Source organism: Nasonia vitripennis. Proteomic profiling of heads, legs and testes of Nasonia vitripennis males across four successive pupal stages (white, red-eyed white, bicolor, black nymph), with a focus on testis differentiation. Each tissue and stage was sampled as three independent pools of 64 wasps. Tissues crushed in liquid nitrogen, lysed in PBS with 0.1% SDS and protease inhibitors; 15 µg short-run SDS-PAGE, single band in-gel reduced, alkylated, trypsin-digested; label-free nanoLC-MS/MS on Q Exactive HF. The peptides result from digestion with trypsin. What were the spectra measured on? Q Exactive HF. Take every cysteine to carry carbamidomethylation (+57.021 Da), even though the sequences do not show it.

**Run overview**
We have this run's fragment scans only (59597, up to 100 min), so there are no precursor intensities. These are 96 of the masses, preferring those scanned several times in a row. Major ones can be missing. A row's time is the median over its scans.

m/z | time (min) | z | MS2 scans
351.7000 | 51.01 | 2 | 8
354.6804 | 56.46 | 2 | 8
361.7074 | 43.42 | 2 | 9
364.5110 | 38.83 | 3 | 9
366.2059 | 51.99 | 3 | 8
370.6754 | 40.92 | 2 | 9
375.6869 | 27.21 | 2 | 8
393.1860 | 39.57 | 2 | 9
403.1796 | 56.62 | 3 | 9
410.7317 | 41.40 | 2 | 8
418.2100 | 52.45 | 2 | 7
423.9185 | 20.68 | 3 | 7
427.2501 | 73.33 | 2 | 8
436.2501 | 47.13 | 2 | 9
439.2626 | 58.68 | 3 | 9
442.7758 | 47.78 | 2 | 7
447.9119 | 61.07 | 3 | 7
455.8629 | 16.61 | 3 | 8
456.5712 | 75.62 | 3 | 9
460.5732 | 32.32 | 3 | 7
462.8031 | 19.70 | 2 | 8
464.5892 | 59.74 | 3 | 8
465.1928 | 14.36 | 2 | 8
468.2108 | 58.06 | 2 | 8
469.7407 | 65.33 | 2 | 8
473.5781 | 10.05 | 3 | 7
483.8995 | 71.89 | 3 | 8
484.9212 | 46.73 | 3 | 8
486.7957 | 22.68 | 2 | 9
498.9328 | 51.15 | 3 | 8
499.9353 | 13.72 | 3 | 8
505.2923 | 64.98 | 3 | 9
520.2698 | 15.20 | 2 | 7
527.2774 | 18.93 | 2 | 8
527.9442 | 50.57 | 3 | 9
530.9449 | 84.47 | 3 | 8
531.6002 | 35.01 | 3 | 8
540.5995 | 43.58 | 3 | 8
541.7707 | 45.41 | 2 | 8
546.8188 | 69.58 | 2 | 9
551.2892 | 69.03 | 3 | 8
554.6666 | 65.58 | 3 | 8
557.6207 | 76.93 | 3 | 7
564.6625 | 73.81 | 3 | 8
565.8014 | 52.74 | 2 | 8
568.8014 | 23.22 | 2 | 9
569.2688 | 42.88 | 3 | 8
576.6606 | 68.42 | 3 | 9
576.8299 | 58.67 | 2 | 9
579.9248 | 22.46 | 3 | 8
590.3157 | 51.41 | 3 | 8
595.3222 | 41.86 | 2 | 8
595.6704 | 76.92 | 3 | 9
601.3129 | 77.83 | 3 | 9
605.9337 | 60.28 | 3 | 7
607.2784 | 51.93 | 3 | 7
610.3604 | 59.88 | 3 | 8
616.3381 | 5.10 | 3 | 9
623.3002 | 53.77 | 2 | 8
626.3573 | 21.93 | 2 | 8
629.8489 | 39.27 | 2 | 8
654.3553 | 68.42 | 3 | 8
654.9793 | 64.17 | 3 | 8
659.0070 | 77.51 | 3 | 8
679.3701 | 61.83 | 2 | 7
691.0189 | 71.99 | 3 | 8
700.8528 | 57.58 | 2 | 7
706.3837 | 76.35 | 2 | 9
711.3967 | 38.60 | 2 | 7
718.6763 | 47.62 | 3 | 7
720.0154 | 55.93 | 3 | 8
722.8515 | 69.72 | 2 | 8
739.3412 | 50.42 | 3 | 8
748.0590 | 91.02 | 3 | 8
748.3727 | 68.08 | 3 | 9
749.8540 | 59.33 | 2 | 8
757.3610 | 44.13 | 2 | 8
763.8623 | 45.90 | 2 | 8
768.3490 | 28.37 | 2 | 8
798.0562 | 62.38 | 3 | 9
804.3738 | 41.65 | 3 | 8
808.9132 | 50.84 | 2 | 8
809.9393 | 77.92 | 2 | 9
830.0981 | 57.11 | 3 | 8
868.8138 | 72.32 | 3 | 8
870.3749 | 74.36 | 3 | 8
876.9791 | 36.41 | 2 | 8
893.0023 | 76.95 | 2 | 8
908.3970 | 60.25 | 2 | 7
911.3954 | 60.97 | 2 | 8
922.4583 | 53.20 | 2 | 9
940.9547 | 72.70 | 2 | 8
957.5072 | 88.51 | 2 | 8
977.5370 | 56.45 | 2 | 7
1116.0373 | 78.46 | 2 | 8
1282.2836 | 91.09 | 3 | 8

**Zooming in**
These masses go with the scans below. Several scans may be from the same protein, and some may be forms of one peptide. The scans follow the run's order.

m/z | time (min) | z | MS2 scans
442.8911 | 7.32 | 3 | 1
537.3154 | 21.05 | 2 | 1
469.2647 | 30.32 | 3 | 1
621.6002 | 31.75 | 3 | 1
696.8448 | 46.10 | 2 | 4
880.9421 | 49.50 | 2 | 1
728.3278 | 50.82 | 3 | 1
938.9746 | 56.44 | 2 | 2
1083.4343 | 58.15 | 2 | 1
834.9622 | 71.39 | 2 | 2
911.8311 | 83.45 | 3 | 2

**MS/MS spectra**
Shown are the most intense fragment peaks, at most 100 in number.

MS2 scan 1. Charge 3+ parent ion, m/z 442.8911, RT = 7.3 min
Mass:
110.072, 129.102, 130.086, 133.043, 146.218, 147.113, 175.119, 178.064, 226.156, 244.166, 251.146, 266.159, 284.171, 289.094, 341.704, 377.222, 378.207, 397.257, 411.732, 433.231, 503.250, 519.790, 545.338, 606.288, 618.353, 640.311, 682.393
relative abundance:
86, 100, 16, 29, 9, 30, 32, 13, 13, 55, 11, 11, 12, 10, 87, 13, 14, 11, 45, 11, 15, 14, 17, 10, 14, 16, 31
Annotated peaks:
* 110.072 = H immonium
* 129.102 = y1-18
* 130.086 = y1-17
* 133.043 = a1
* 147.113 = y1
* 284.171 = y2
* 289.094 = b2
* 341.704 = y6(2+)
* 397.257 = y3
* 519.790 = y9(2+)
* 682.393 = y6
Potential peptides:
1. CQNNKDAVIHK (confident)
From: Kielin/chordin-like protein (A0A7M7LIV6)

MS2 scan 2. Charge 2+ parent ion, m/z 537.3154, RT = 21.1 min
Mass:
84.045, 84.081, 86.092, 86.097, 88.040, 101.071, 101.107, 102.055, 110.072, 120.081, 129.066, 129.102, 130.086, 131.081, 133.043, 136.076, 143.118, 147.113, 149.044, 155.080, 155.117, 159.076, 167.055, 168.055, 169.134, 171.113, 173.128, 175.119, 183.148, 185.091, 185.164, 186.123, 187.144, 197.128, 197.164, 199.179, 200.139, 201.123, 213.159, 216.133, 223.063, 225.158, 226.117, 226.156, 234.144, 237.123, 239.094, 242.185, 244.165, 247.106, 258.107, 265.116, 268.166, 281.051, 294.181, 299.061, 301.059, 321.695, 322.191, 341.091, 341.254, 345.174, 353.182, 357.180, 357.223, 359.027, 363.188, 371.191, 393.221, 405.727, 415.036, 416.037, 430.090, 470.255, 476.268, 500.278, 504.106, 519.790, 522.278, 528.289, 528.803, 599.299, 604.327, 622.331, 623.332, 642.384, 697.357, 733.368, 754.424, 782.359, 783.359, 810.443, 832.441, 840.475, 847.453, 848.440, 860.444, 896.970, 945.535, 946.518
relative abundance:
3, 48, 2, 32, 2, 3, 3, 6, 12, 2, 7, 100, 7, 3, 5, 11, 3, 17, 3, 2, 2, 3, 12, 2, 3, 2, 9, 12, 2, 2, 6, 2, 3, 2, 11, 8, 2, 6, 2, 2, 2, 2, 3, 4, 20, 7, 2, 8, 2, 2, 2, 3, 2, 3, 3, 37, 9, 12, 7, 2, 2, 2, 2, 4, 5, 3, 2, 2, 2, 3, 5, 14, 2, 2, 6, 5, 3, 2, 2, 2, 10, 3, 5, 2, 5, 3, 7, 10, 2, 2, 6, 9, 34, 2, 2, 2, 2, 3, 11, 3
Annotated peaks:
* 84.045 = E-18 immonium
* 84.081 = K-17 immonium
* 86.097 = L/I immonium
* 101.071 = Q immonium
* 101.107 = a1
* 102.055 = E immonium
* 129.102 = y1-18
* 130.086 = y1-17
* 147.113 = y1
* 216.133 = y2-18
* 225.158 = b2-17
* 234.144 = y2
* 242.185 = b2
* 341.254 = b3
* 345.174 = y3-18
* 353.182 = internal EQL-18
* 363.188 = y3
* 371.191 = internal EQL
* 476.268 = y4
* 528.803 = precursor-17(2+)
* 604.327 = y5
* 733.368 = y6
* 832.441 = y7
* 840.475 = b7
* 945.535 = y8
Potential peptides:
1. KIVEQLESK (confident)
From: Rho-associated protein kinase let-502 (A0A7M7QL86)

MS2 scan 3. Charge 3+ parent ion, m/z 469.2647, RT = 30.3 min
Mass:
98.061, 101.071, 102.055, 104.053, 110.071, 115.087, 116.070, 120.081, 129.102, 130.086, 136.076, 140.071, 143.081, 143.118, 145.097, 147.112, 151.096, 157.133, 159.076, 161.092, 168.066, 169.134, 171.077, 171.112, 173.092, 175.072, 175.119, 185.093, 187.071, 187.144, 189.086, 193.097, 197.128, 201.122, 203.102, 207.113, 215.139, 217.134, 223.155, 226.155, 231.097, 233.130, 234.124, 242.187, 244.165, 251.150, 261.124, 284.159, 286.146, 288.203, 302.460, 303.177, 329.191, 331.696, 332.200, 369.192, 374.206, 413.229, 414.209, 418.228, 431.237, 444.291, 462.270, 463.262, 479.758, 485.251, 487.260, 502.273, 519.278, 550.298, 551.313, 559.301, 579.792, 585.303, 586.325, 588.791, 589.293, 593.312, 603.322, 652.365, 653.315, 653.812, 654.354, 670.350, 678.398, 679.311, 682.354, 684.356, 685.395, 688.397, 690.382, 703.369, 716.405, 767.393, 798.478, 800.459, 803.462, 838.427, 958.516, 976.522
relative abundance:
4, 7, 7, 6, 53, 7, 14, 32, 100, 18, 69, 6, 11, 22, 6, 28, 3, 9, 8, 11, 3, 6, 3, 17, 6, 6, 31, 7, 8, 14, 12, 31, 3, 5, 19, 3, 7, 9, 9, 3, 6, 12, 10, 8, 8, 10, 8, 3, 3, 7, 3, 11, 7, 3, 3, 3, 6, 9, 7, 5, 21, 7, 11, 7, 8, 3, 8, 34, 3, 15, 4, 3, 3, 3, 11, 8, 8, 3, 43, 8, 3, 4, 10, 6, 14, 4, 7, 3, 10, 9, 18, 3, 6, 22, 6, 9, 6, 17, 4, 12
Annotated peaks:
* 101.071 = Q immonium
* 136.076 = Y immonium
* 161.092 = a2
* 171.077 = b2-18
* 175.119 = y1
* 189.086 = b2
* 284.159 = b3-18
* 303.177 = y2
* 374.206 = internal PYL
* 413.229 = y3-18
* 414.209 = y3-17
* 431.237 = y3
* 463.262 = precursor-18(3+)
* 485.251 = y4-17
* 502.273 = y4
* 603.322 = y5
* 690.382 = b6
* 716.405 = y6
* 803.462 = b7
* 958.516 = b9-17
* 976.522 = y8
Potential peptides:
1. STLKPYLTAQQR (confident)
From: Rho-associated protein kinase let-502 (A0A7M7QL86)
Likely also present: NTCPHIVVGTPGR (3+, m/z 469.91): y3 329.191, y5 487.260, y7 685.395, y8 798.478

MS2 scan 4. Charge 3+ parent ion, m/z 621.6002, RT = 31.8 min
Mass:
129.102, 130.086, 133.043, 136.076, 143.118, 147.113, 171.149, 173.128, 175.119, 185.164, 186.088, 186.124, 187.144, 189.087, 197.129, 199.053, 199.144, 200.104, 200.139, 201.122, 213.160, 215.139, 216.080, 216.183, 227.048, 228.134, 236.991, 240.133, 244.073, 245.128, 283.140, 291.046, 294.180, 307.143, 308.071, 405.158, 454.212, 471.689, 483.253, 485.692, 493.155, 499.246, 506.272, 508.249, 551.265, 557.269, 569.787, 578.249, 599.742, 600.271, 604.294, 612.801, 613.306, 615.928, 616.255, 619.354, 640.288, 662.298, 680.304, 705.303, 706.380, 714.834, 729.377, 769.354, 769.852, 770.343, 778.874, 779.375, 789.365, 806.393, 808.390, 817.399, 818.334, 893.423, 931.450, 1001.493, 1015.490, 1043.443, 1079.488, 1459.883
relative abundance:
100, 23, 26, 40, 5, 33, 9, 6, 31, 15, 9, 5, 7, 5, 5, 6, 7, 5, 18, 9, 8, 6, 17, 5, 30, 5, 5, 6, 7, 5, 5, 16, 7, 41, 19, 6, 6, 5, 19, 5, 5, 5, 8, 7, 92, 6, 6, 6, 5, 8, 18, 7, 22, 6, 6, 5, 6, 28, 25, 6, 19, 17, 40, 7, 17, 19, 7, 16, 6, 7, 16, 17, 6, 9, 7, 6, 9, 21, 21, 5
Annotated peaks:
* 129.102 = y1-18
* 130.086 = y1-17
* 133.043 = a1
* 136.076 = Y immonium
* 147.113 = y1
* 244.073 = b2-64
* 307.143 = y2
* 308.071 = b2
* 405.158 = internal PFC
* 454.212 = y3
* 485.692 = b8(2+)
* 493.155 = b4
* 551.265 = y4
* 600.271 = precursor-64(3+)
* 604.294 = y10(2+)
* 615.928 = precursor-17(3+)
* 662.298 = y5-18
* 680.304 = y5
* 705.303 = b12(2+)
* 769.354 = y13-18(2+)
* 769.852 = y13-17(2+)
* 779.375 = y6
* 893.423 = y7
* 1079.488 = y9
Potential peptides:
1. CM[Oxidation]QGYKGENVEPFCK (confident)
From: Kielin/chordin-like protein (A0A7M7LIV6)

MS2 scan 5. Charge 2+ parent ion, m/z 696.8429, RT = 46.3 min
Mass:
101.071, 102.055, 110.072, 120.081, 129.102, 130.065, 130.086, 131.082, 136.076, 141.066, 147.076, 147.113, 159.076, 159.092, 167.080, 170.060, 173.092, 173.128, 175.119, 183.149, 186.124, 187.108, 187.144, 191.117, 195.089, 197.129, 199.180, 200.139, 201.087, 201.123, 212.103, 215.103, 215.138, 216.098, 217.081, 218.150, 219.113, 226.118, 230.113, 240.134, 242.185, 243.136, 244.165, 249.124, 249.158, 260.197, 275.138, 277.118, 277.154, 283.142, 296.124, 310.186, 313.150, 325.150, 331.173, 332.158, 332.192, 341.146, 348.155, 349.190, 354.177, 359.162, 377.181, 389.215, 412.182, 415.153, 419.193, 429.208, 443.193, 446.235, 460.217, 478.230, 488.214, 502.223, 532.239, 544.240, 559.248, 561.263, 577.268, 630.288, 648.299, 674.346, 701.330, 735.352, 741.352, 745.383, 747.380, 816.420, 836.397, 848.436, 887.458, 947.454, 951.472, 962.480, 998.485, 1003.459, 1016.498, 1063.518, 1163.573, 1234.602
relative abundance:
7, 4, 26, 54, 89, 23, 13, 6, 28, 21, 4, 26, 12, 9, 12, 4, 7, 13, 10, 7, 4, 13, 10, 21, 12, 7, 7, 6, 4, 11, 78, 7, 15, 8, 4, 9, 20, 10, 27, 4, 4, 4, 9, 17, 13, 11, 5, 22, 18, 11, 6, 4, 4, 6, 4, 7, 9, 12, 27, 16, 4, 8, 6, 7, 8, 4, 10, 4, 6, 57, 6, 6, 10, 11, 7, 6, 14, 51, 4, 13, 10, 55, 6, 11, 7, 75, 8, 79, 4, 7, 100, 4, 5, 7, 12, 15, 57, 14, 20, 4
Annotated peaks:
* 102.055 = E immonium
* 120.081 = F immonium
* 129.102 = y1-18
* 130.086 = y1-17
* 131.082 = a2
* 141.066 = b2-18
* 147.113 = y1
* 159.076 = b2
* 173.092 = internal TA
* 191.117 = internal AF-28
* 200.139 = y2-18
* 201.087 = internal EA
* 201.123 = y2-17
* 212.103 = b3-18
* 218.150 = y2
* 219.113 = internal AF
* 230.113 = b3
* 249.124 = internal FE-28
* 277.118 = internal FE
* 332.192 = y3
* 348.155 = internal AFE
* 377.181 = b4
* 389.215 = y4
* 419.193 = internal AFEA
* 429.208 = y5-17
* 446.235 = y5
* 488.214 = b5-18
* 544.240 = y6-17
* 559.248 = b6-18
* 561.263 = y6
* 630.288 = b7-18
* 648.299 = b7
* 674.346 = y7
* 701.330 = b8-18
* 745.383 = y8
* 816.420 = y9
* 887.458 = y10
* 947.454 = b10
* 998.485 = y11-18
* 1016.498 = y11
* 1163.573 = y12
* 1234.602 = y13
Potential peptides:
1. GTAFEAAALDGGNAK (confident)
From: Electron transfer flavoprotein subunit alpha (A0A7M7ISG8)

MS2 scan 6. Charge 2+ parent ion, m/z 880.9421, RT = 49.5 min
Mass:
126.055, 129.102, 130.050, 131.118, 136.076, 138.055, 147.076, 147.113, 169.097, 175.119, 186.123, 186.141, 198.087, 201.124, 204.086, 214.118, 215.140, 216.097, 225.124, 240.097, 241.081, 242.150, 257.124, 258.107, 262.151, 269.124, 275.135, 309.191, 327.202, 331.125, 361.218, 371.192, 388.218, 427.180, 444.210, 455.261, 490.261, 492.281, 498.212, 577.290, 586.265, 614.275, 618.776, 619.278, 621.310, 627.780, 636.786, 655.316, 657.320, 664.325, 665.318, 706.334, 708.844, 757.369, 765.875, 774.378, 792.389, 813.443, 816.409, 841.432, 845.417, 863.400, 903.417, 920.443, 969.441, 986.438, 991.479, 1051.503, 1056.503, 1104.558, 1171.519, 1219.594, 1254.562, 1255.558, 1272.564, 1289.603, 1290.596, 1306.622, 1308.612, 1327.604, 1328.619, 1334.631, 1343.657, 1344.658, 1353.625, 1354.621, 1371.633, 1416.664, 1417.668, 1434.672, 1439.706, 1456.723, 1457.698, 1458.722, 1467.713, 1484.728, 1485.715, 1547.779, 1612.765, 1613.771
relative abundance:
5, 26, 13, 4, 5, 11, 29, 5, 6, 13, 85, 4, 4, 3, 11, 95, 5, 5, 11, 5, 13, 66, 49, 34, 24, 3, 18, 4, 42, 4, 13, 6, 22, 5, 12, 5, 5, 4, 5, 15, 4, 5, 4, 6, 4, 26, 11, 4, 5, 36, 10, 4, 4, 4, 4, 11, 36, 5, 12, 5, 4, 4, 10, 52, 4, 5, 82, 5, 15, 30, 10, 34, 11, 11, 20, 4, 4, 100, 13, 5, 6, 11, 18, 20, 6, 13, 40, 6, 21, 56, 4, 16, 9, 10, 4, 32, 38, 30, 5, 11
Annotated peaks:
* 175.119 = y1
* 186.123 = a2
* 198.087 = internal QS-18
* 214.118 = b2
* 216.097 = internal QS
* 242.150 = internal LQ
* 257.124 = internal QQ
* 262.151 = y2
* 309.191 = b3-18
* 327.202 = b3
* 331.125 = internal QSD
* 361.218 = y3
* 444.210 = internal LQSD
* 455.261 = b4
* 490.261 = y4
* 577.290 = y5
* 657.320 = b6
* 664.325 = y6
* 708.844 = y13-18(2+)
* 765.875 = y14-17(2+)
* 774.378 = y14(2+)
* 792.389 = y7
* 813.443 = a8
* 841.432 = b8
* 903.417 = y8-17
* 920.443 = y8
* 991.479 = y9
* 1104.558 = y10
* 1219.594 = y11
* 1289.603 = y12-17
* 1290.596 = y12-17 iso1
* 1306.622 = y12
* 1416.664 = y13-18
* 1417.668 = y13-17
* 1434.672 = y13
* 1547.779 = y14
Potential peptides:
1. NVLQSDLAQQSSEVSR (confident)
From: Rho-associated protein kinase let-502 (A0A7M7QL86)
Likely also present: ELEEERAEANTVLQQ (2+, m/z 879.93): y1 147.076, y2 275.135, y3 388.218, b8 986.438, b10 1171.519, b11 1272.564, b12 1371.633, b13 1484.728

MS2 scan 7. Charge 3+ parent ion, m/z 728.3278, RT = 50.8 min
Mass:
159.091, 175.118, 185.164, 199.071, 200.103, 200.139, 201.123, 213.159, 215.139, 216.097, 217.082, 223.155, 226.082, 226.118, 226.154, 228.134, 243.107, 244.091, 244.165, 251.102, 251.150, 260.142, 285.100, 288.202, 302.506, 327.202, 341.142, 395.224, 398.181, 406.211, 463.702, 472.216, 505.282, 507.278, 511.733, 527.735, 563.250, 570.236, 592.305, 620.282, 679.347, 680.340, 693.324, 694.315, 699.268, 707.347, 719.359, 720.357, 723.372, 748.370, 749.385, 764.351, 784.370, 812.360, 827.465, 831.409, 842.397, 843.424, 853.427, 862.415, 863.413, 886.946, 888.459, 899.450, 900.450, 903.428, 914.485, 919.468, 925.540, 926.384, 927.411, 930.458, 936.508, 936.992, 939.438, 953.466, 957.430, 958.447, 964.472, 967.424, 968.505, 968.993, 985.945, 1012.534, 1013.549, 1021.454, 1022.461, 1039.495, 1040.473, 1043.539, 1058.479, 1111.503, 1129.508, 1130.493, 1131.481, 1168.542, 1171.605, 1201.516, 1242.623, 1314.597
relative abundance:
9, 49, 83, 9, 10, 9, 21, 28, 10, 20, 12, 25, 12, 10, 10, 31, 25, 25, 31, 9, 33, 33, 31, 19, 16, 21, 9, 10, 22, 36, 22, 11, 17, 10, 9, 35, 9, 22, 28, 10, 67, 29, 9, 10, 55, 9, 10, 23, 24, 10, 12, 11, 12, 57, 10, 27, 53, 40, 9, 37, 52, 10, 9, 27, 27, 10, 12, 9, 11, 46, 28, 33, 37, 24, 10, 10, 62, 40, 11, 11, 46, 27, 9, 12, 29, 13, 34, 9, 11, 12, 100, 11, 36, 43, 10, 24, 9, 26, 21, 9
Annotated peaks:
* 285.100 = b2
* 341.142 = b6-18(2+)
* 398.181 = b3
* 406.211 = y3
* 463.702 = b8(2+)
* 505.282 = y4
* 527.735 = b9(2+)
* 563.250 = b10(2+)
* 570.236 = b5
* 592.305 = y5
* 620.282 = y11-18(2+)
* 679.347 = y6
* 699.268 = b6
* 812.360 = b7
* 842.397 = y7
* 939.438 = y8-18
* 957.430 = y8
* 1040.473 = y9-18
* 1058.479 = y9
* 1111.503 = y10-18
* 1129.508 = y10
Potential peptides:
1. M[Oxidation]HIGDELNQATDYSSVCVK (confident)
From: Kielin/chordin-like protein (A0A7M7LIV6)

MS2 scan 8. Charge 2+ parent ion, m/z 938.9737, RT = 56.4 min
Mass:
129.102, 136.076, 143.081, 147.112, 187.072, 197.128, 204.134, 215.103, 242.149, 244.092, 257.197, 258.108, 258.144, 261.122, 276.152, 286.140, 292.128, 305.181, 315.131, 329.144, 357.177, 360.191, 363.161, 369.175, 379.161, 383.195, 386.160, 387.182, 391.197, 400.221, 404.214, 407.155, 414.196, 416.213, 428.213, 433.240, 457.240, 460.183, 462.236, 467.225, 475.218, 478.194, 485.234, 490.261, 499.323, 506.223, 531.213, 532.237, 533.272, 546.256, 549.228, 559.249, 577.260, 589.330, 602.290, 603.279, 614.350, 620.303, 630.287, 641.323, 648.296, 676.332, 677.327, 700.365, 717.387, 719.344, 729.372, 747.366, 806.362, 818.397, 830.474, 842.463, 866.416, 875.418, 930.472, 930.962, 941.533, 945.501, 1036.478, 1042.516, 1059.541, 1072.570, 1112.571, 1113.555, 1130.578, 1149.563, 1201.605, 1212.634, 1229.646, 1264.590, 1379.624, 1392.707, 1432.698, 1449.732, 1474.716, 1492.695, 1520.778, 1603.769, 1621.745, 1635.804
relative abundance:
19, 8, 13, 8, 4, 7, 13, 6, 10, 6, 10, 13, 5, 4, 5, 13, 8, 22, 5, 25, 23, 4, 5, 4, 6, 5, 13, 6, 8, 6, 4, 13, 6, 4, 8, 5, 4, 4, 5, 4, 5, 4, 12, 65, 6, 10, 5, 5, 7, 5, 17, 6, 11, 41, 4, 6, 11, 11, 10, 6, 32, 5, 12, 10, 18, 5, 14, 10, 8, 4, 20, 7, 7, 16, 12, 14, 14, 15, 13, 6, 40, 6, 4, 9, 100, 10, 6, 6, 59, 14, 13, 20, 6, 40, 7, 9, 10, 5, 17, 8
Annotated peaks:
* 129.102 = y1-18
* 136.076 = Y immonium
* 143.081 = b2
* 147.112 = y1
* 187.072 = internal DA
* 204.134 = y2
* 215.103 = internal VD
* 242.149 = b3
* 244.092 = internal DAG
* 286.140 = internal AVD
* 292.128 = internal AGY
* 305.181 = y3
* 357.177 = b4
* 391.197 = internal AGYV
* 400.221 = a5
* 407.155 = internal DAGY
* 414.196 = internal ANDL
* 416.213 = y4-17
* 428.213 = b5
* 433.240 = y4
* 457.240 = a6
* 467.225 = b6-18
* 485.234 = b6
* 490.261 = y5
* 589.330 = y6
* 620.303 = a7
* 630.287 = b7-18
* 648.296 = b7
* 700.365 = y7-17
* 717.387 = y7
* 747.366 = b8
* 818.397 = b9
* 830.474 = y8
* 945.501 = y9
* 1042.516 = y10-17
* 1059.541 = y10
* 1112.571 = y11-18
* 1113.555 = y11-17
* 1130.578 = y11
* 1229.646 = y12
* 1392.707 = y13
* 1432.698 = y14-17
* 1449.732 = y14
* 1520.778 = y15
* 1635.804 = y16
Potential peptides:
1. AAVDAGYVANDLQVGQTGK (confident)
From: Electron transfer flavoprotein subunit alpha (A0A7M7ISG8)
Likely also present: KKEIDDLVMECLQEK (2+, m/z 939.47): b2 257.197, y2 276.152, y3 404.214, b4 499.323, b5 614.350, y5 677.327, b6 729.372, b7 842.463, b8 941.533, y8 1036.478, b9 1072.570, y9 1149.563, b10 1201.605, y10 1264.590, y11 1379.624, b12 1474.716, y12 1492.695, y13 1621.745

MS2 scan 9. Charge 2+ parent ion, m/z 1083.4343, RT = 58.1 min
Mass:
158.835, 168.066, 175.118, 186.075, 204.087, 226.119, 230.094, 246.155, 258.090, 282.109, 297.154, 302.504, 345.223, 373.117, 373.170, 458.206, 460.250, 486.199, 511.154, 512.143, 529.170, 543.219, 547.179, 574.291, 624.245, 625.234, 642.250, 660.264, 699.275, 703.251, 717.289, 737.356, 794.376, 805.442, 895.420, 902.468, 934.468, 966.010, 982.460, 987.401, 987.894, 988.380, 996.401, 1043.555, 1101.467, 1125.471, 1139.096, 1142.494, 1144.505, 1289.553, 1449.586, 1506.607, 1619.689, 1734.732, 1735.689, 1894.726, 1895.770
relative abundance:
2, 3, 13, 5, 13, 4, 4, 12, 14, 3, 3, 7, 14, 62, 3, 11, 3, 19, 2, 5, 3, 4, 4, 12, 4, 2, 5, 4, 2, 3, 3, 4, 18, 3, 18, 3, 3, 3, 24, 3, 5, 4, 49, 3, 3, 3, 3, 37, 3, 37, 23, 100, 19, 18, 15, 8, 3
Annotated peaks:
* 175.118 = y1
* 230.094 = internal PC-28
* 246.155 = y2
* 258.090 = internal PC
* 345.223 = y3
* 373.117 = internal PCD
* 460.250 = y4
* 486.199 = internal PCDI
* 529.170 = b5-18
* 543.219 = internal PCDIG
* 547.179 = b5
* 574.291 = y5
* 642.250 = b6-18
* 660.264 = b6
* 699.275 = b7-18
* 703.251 = internal PCDIGC
* 717.289 = b7
* 737.356 = y6
* 794.376 = y7
* 895.420 = y8
* 982.460 = y9
* 987.401 = y17-18(2+)
* 987.894 = y17-17(2+)
* 996.401 = y17(2+)
* 1125.471 = y10-17
* 1142.494 = y10
* 1289.553 = y11
* 1449.586 = y12
* 1506.607 = y13
* 1619.689 = y14
* 1734.732 = y15
Potential peptides:
1. SSPCDIGCFCSTGYNDVAR (confident)
From: Kielin/chordin-like protein (A0A7M7LIV6)

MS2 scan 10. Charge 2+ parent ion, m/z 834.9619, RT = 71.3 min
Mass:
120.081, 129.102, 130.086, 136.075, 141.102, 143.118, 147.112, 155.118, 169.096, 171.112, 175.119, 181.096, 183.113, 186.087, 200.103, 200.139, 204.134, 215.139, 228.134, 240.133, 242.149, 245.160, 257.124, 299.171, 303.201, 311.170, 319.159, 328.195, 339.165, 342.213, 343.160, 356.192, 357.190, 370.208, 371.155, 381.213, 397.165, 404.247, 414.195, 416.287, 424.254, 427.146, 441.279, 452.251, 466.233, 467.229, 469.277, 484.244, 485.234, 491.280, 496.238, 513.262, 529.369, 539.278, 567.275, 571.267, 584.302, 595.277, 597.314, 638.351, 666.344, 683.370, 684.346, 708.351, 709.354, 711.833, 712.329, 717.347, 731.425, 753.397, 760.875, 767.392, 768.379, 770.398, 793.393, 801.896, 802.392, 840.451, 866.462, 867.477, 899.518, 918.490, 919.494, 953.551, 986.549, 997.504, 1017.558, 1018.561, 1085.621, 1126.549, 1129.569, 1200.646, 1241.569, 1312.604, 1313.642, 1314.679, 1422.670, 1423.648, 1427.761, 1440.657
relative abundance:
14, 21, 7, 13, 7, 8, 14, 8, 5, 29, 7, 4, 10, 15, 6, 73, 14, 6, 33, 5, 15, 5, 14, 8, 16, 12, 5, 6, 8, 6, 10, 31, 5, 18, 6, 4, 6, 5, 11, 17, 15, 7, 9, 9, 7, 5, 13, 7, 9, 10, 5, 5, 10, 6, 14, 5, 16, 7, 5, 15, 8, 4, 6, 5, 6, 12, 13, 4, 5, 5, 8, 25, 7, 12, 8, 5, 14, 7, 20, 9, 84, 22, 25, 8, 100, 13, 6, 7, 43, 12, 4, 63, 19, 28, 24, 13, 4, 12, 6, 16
Annotated peaks:
* 129.102 = y1-18
* 130.086 = y1-17
* 143.118 = a2
* 147.112 = y1
* 171.112 = b2
* 242.149 = b3
* 257.124 = internal AAN
* 299.171 = internal ANL
* 303.201 = y3
* 328.195 = a4
* 339.165 = b4-17
* 343.160 = internal NLD
* 356.192 = b4
* 370.208 = internal AANL
* 371.155 = internal PASD
* 414.195 = internal ANLD
* 416.287 = y4
* 441.279 = a5
* 452.251 = b5-17
* 469.277 = b5
* 529.369 = y5
* 567.275 = b6-17
* 584.302 = b6
* 666.344 = b7-17
* 683.370 = b7
* 731.425 = y7
* 770.398 = b8
* 899.518 = y9
* 986.549 = y10
* 1085.621 = y11
* 1200.646 = y12
* 1427.761 = y14
Potential peptides:
1. VAANLDVSPASDIIGVK (confident)
From: Electron transfer flavoprotein subunit alpha (A0A7M7ISG8)
Likely also present: M[Oxidation]PM[Oxidation]EQVPILEFDGK (2+, m/z 833.40): y2 204.134, y3 319.159, y6 708.351, y8 918.490, y9 1017.558

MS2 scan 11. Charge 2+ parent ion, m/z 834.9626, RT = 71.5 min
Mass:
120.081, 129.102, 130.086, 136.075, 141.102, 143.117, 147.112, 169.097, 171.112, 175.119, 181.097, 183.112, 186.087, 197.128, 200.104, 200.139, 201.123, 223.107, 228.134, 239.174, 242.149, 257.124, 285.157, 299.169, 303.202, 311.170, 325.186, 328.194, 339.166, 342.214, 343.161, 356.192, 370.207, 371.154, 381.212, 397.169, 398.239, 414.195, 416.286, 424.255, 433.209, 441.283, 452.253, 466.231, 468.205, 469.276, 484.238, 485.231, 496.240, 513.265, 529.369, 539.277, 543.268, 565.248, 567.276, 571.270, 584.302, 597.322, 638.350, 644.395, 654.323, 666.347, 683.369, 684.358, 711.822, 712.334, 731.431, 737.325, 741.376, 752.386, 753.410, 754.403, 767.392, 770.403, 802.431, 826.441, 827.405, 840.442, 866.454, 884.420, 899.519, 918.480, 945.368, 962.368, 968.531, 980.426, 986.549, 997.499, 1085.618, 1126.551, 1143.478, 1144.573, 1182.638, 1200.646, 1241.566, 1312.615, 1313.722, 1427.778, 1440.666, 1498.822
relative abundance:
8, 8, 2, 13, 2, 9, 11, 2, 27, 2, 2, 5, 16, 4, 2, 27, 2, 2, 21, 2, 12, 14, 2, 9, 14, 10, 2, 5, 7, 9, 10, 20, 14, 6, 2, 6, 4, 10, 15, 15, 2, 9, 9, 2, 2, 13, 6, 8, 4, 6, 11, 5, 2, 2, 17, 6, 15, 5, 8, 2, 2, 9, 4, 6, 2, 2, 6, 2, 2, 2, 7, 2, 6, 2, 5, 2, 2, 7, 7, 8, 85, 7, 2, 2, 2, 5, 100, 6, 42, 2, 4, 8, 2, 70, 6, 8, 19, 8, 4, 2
Same precursor as scan 10 and at about the same time. The peaks in common include scan 10's y4, y5, y7, y9, y10, y11, y12 and y14.
Annotated peaks:
* 129.102 = y1-18
* 130.086 = y1-17
* 141.102 = internal PA-28
* 143.117 = a2
* 147.112 = y1
* 169.097 = internal PA
* 171.112 = b2
* 186.087 = internal AN
* 200.139 = internal NL-28
* 228.134 = internal NL
* 242.149 = b3
* 257.124 = internal AAN
* 299.169 = internal ANL
* 303.202 = y3
* 339.166 = b4-17
* 343.161 = internal NLD
* 356.192 = b4
* 370.207 = internal AANL
* 371.154 = internal PASD
* 414.195 = internal ANLD
* 416.286 = y4
* 441.283 = a5
* 452.253 = b5-17
* 469.276 = b5
* 484.238 = internal PASDI
* 529.369 = y5
* 567.276 = b6-17
* 584.302 = b6
* 597.322 = internal PASDII
* 644.395 = y6
* 666.347 = b7-17
* 683.369 = b7
* 731.431 = y7
* 752.386 = b8-18
* 770.403 = b8
* 826.441 = precursor-17(2+)
* 899.519 = y9
* 968.531 = y10-18
* 986.549 = y10
* 1085.618 = y11
* 1182.638 = y12-18
* 1200.646 = y12
* 1313.722 = y13
* 1427.778 = y14
Potential peptides:
1. VAANLDVSPASDIIGVK (confident)
From: Electron transfer flavoprotein subunit alpha (A0A7M7ISG8)

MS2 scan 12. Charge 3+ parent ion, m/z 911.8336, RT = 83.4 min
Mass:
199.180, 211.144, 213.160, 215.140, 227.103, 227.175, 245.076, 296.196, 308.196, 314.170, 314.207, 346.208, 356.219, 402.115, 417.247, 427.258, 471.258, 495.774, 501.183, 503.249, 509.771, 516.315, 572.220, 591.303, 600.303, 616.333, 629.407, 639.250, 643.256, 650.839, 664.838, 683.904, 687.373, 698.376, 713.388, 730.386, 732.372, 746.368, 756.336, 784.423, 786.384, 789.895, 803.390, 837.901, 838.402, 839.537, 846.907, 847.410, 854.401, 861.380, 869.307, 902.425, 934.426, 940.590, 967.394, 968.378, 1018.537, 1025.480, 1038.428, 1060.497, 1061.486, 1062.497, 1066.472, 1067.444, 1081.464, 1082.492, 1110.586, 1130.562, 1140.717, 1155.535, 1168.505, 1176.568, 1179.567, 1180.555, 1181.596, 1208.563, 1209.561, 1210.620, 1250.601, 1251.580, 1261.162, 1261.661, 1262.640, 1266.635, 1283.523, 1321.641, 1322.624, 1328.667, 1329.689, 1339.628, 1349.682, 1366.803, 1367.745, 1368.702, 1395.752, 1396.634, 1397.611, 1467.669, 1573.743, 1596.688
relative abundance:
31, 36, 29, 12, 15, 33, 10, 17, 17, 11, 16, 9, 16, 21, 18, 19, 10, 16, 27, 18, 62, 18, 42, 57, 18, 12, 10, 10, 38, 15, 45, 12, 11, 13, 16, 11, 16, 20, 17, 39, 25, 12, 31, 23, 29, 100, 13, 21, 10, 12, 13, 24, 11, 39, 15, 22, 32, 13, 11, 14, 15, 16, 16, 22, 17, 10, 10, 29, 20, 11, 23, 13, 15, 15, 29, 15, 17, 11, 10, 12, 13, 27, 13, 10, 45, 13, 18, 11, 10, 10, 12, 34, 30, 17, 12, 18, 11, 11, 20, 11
Annotated peaks:
* 213.160 = b2
* 296.196 = b3-18
* 314.207 = b3
* 346.208 = y3
* 417.247 = y4
* 516.315 = y5
* 629.407 = y6
* 683.904 = y13(2+)
* 839.537 = y8
* 940.590 = y9
* 1110.586 = y21(2+)
* 1140.717 = y11
* 1210.620 = y23(2+)
* 1261.162 = y24(2+)
* 1261.661 = y24(2+) iso1
* 1266.635 = b12
* 1349.682 = b13-18
* 1366.803 = y13
Potential peptides:
1. VLTAESDAFKGFTPESLTPLIVAAQK (fairly confident)
From: Electron transfer flavoprotein subunit alpha (A0A7M7ISG8)

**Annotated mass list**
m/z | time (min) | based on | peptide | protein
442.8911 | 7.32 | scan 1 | CQNNKDAVIHK | Kielin/chordin-like protein (A0A7M7LIV6)
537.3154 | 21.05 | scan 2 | KIVEQLESK | Rho-associated protein kinase let-502 (A0A7M7QL86)
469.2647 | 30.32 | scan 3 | STLKPYLTAQQR | Rho-associated protein kinase let-502 (A0A7M7QL86)
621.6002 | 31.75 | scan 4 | CM[Oxidation]QGYKGENVEPFCK | Kielin/chordin-like protein (A0A7M7LIV6)
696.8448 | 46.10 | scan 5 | GTAFEAAALDGGNAK | Electron transfer flavoprotein subunit alpha (A0A7M7ISG8)
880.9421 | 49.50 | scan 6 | NVLQSDLAQQSSEVSR | Rho-associated protein kinase let-502 (A0A7M7QL86)
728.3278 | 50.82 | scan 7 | M[Oxidation]HIGDELNQATDYSSVCVK | Kielin/chordin-like protein (A0A7M7LIV6)
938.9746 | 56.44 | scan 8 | AAVDAGYVANDLQVGQTGK | Electron transfer flavoprotein subunit alpha (A0A7M7ISG8)
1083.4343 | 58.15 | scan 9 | SSPCDIGCFCSTGYNDVAR | Kielin/chordin-like protein (A0A7M7LIV6)
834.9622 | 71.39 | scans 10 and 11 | VAANLDVSPASDIIGVK | Electron transfer flavoprotein subunit alpha (A0A7M7ISG8)
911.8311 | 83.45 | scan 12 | VLTAESDAFKGFTPESLTPLIVAAQK | Electron transfer flavoprotein subunit alpha (A0A7M7ISG8)

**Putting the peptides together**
- Scans 1, 4, 7 and 9: 4 peptides of Kielin/chordin-like protein (A0A7M7LIV6). These scans cover residues 110-128, 198-212, 250-260 and 286-304 of its 333 residues.
- Scans 2, 3 and 6: 3 peptides of Rho-associated protein kinase let-502 (A0A7M7QL86). These scans cover residues 447-455, 785-800 and 1357-1368 of its 1380 residues.
- Scans 5, 8, 10, 11 and 12: 4 peptides of Electron transfer flavoprotein subunit alpha (A0A7M7ISG8). These scans cover residues 79-104, 126-142, 173-187 and 254-272 of its 334 residues.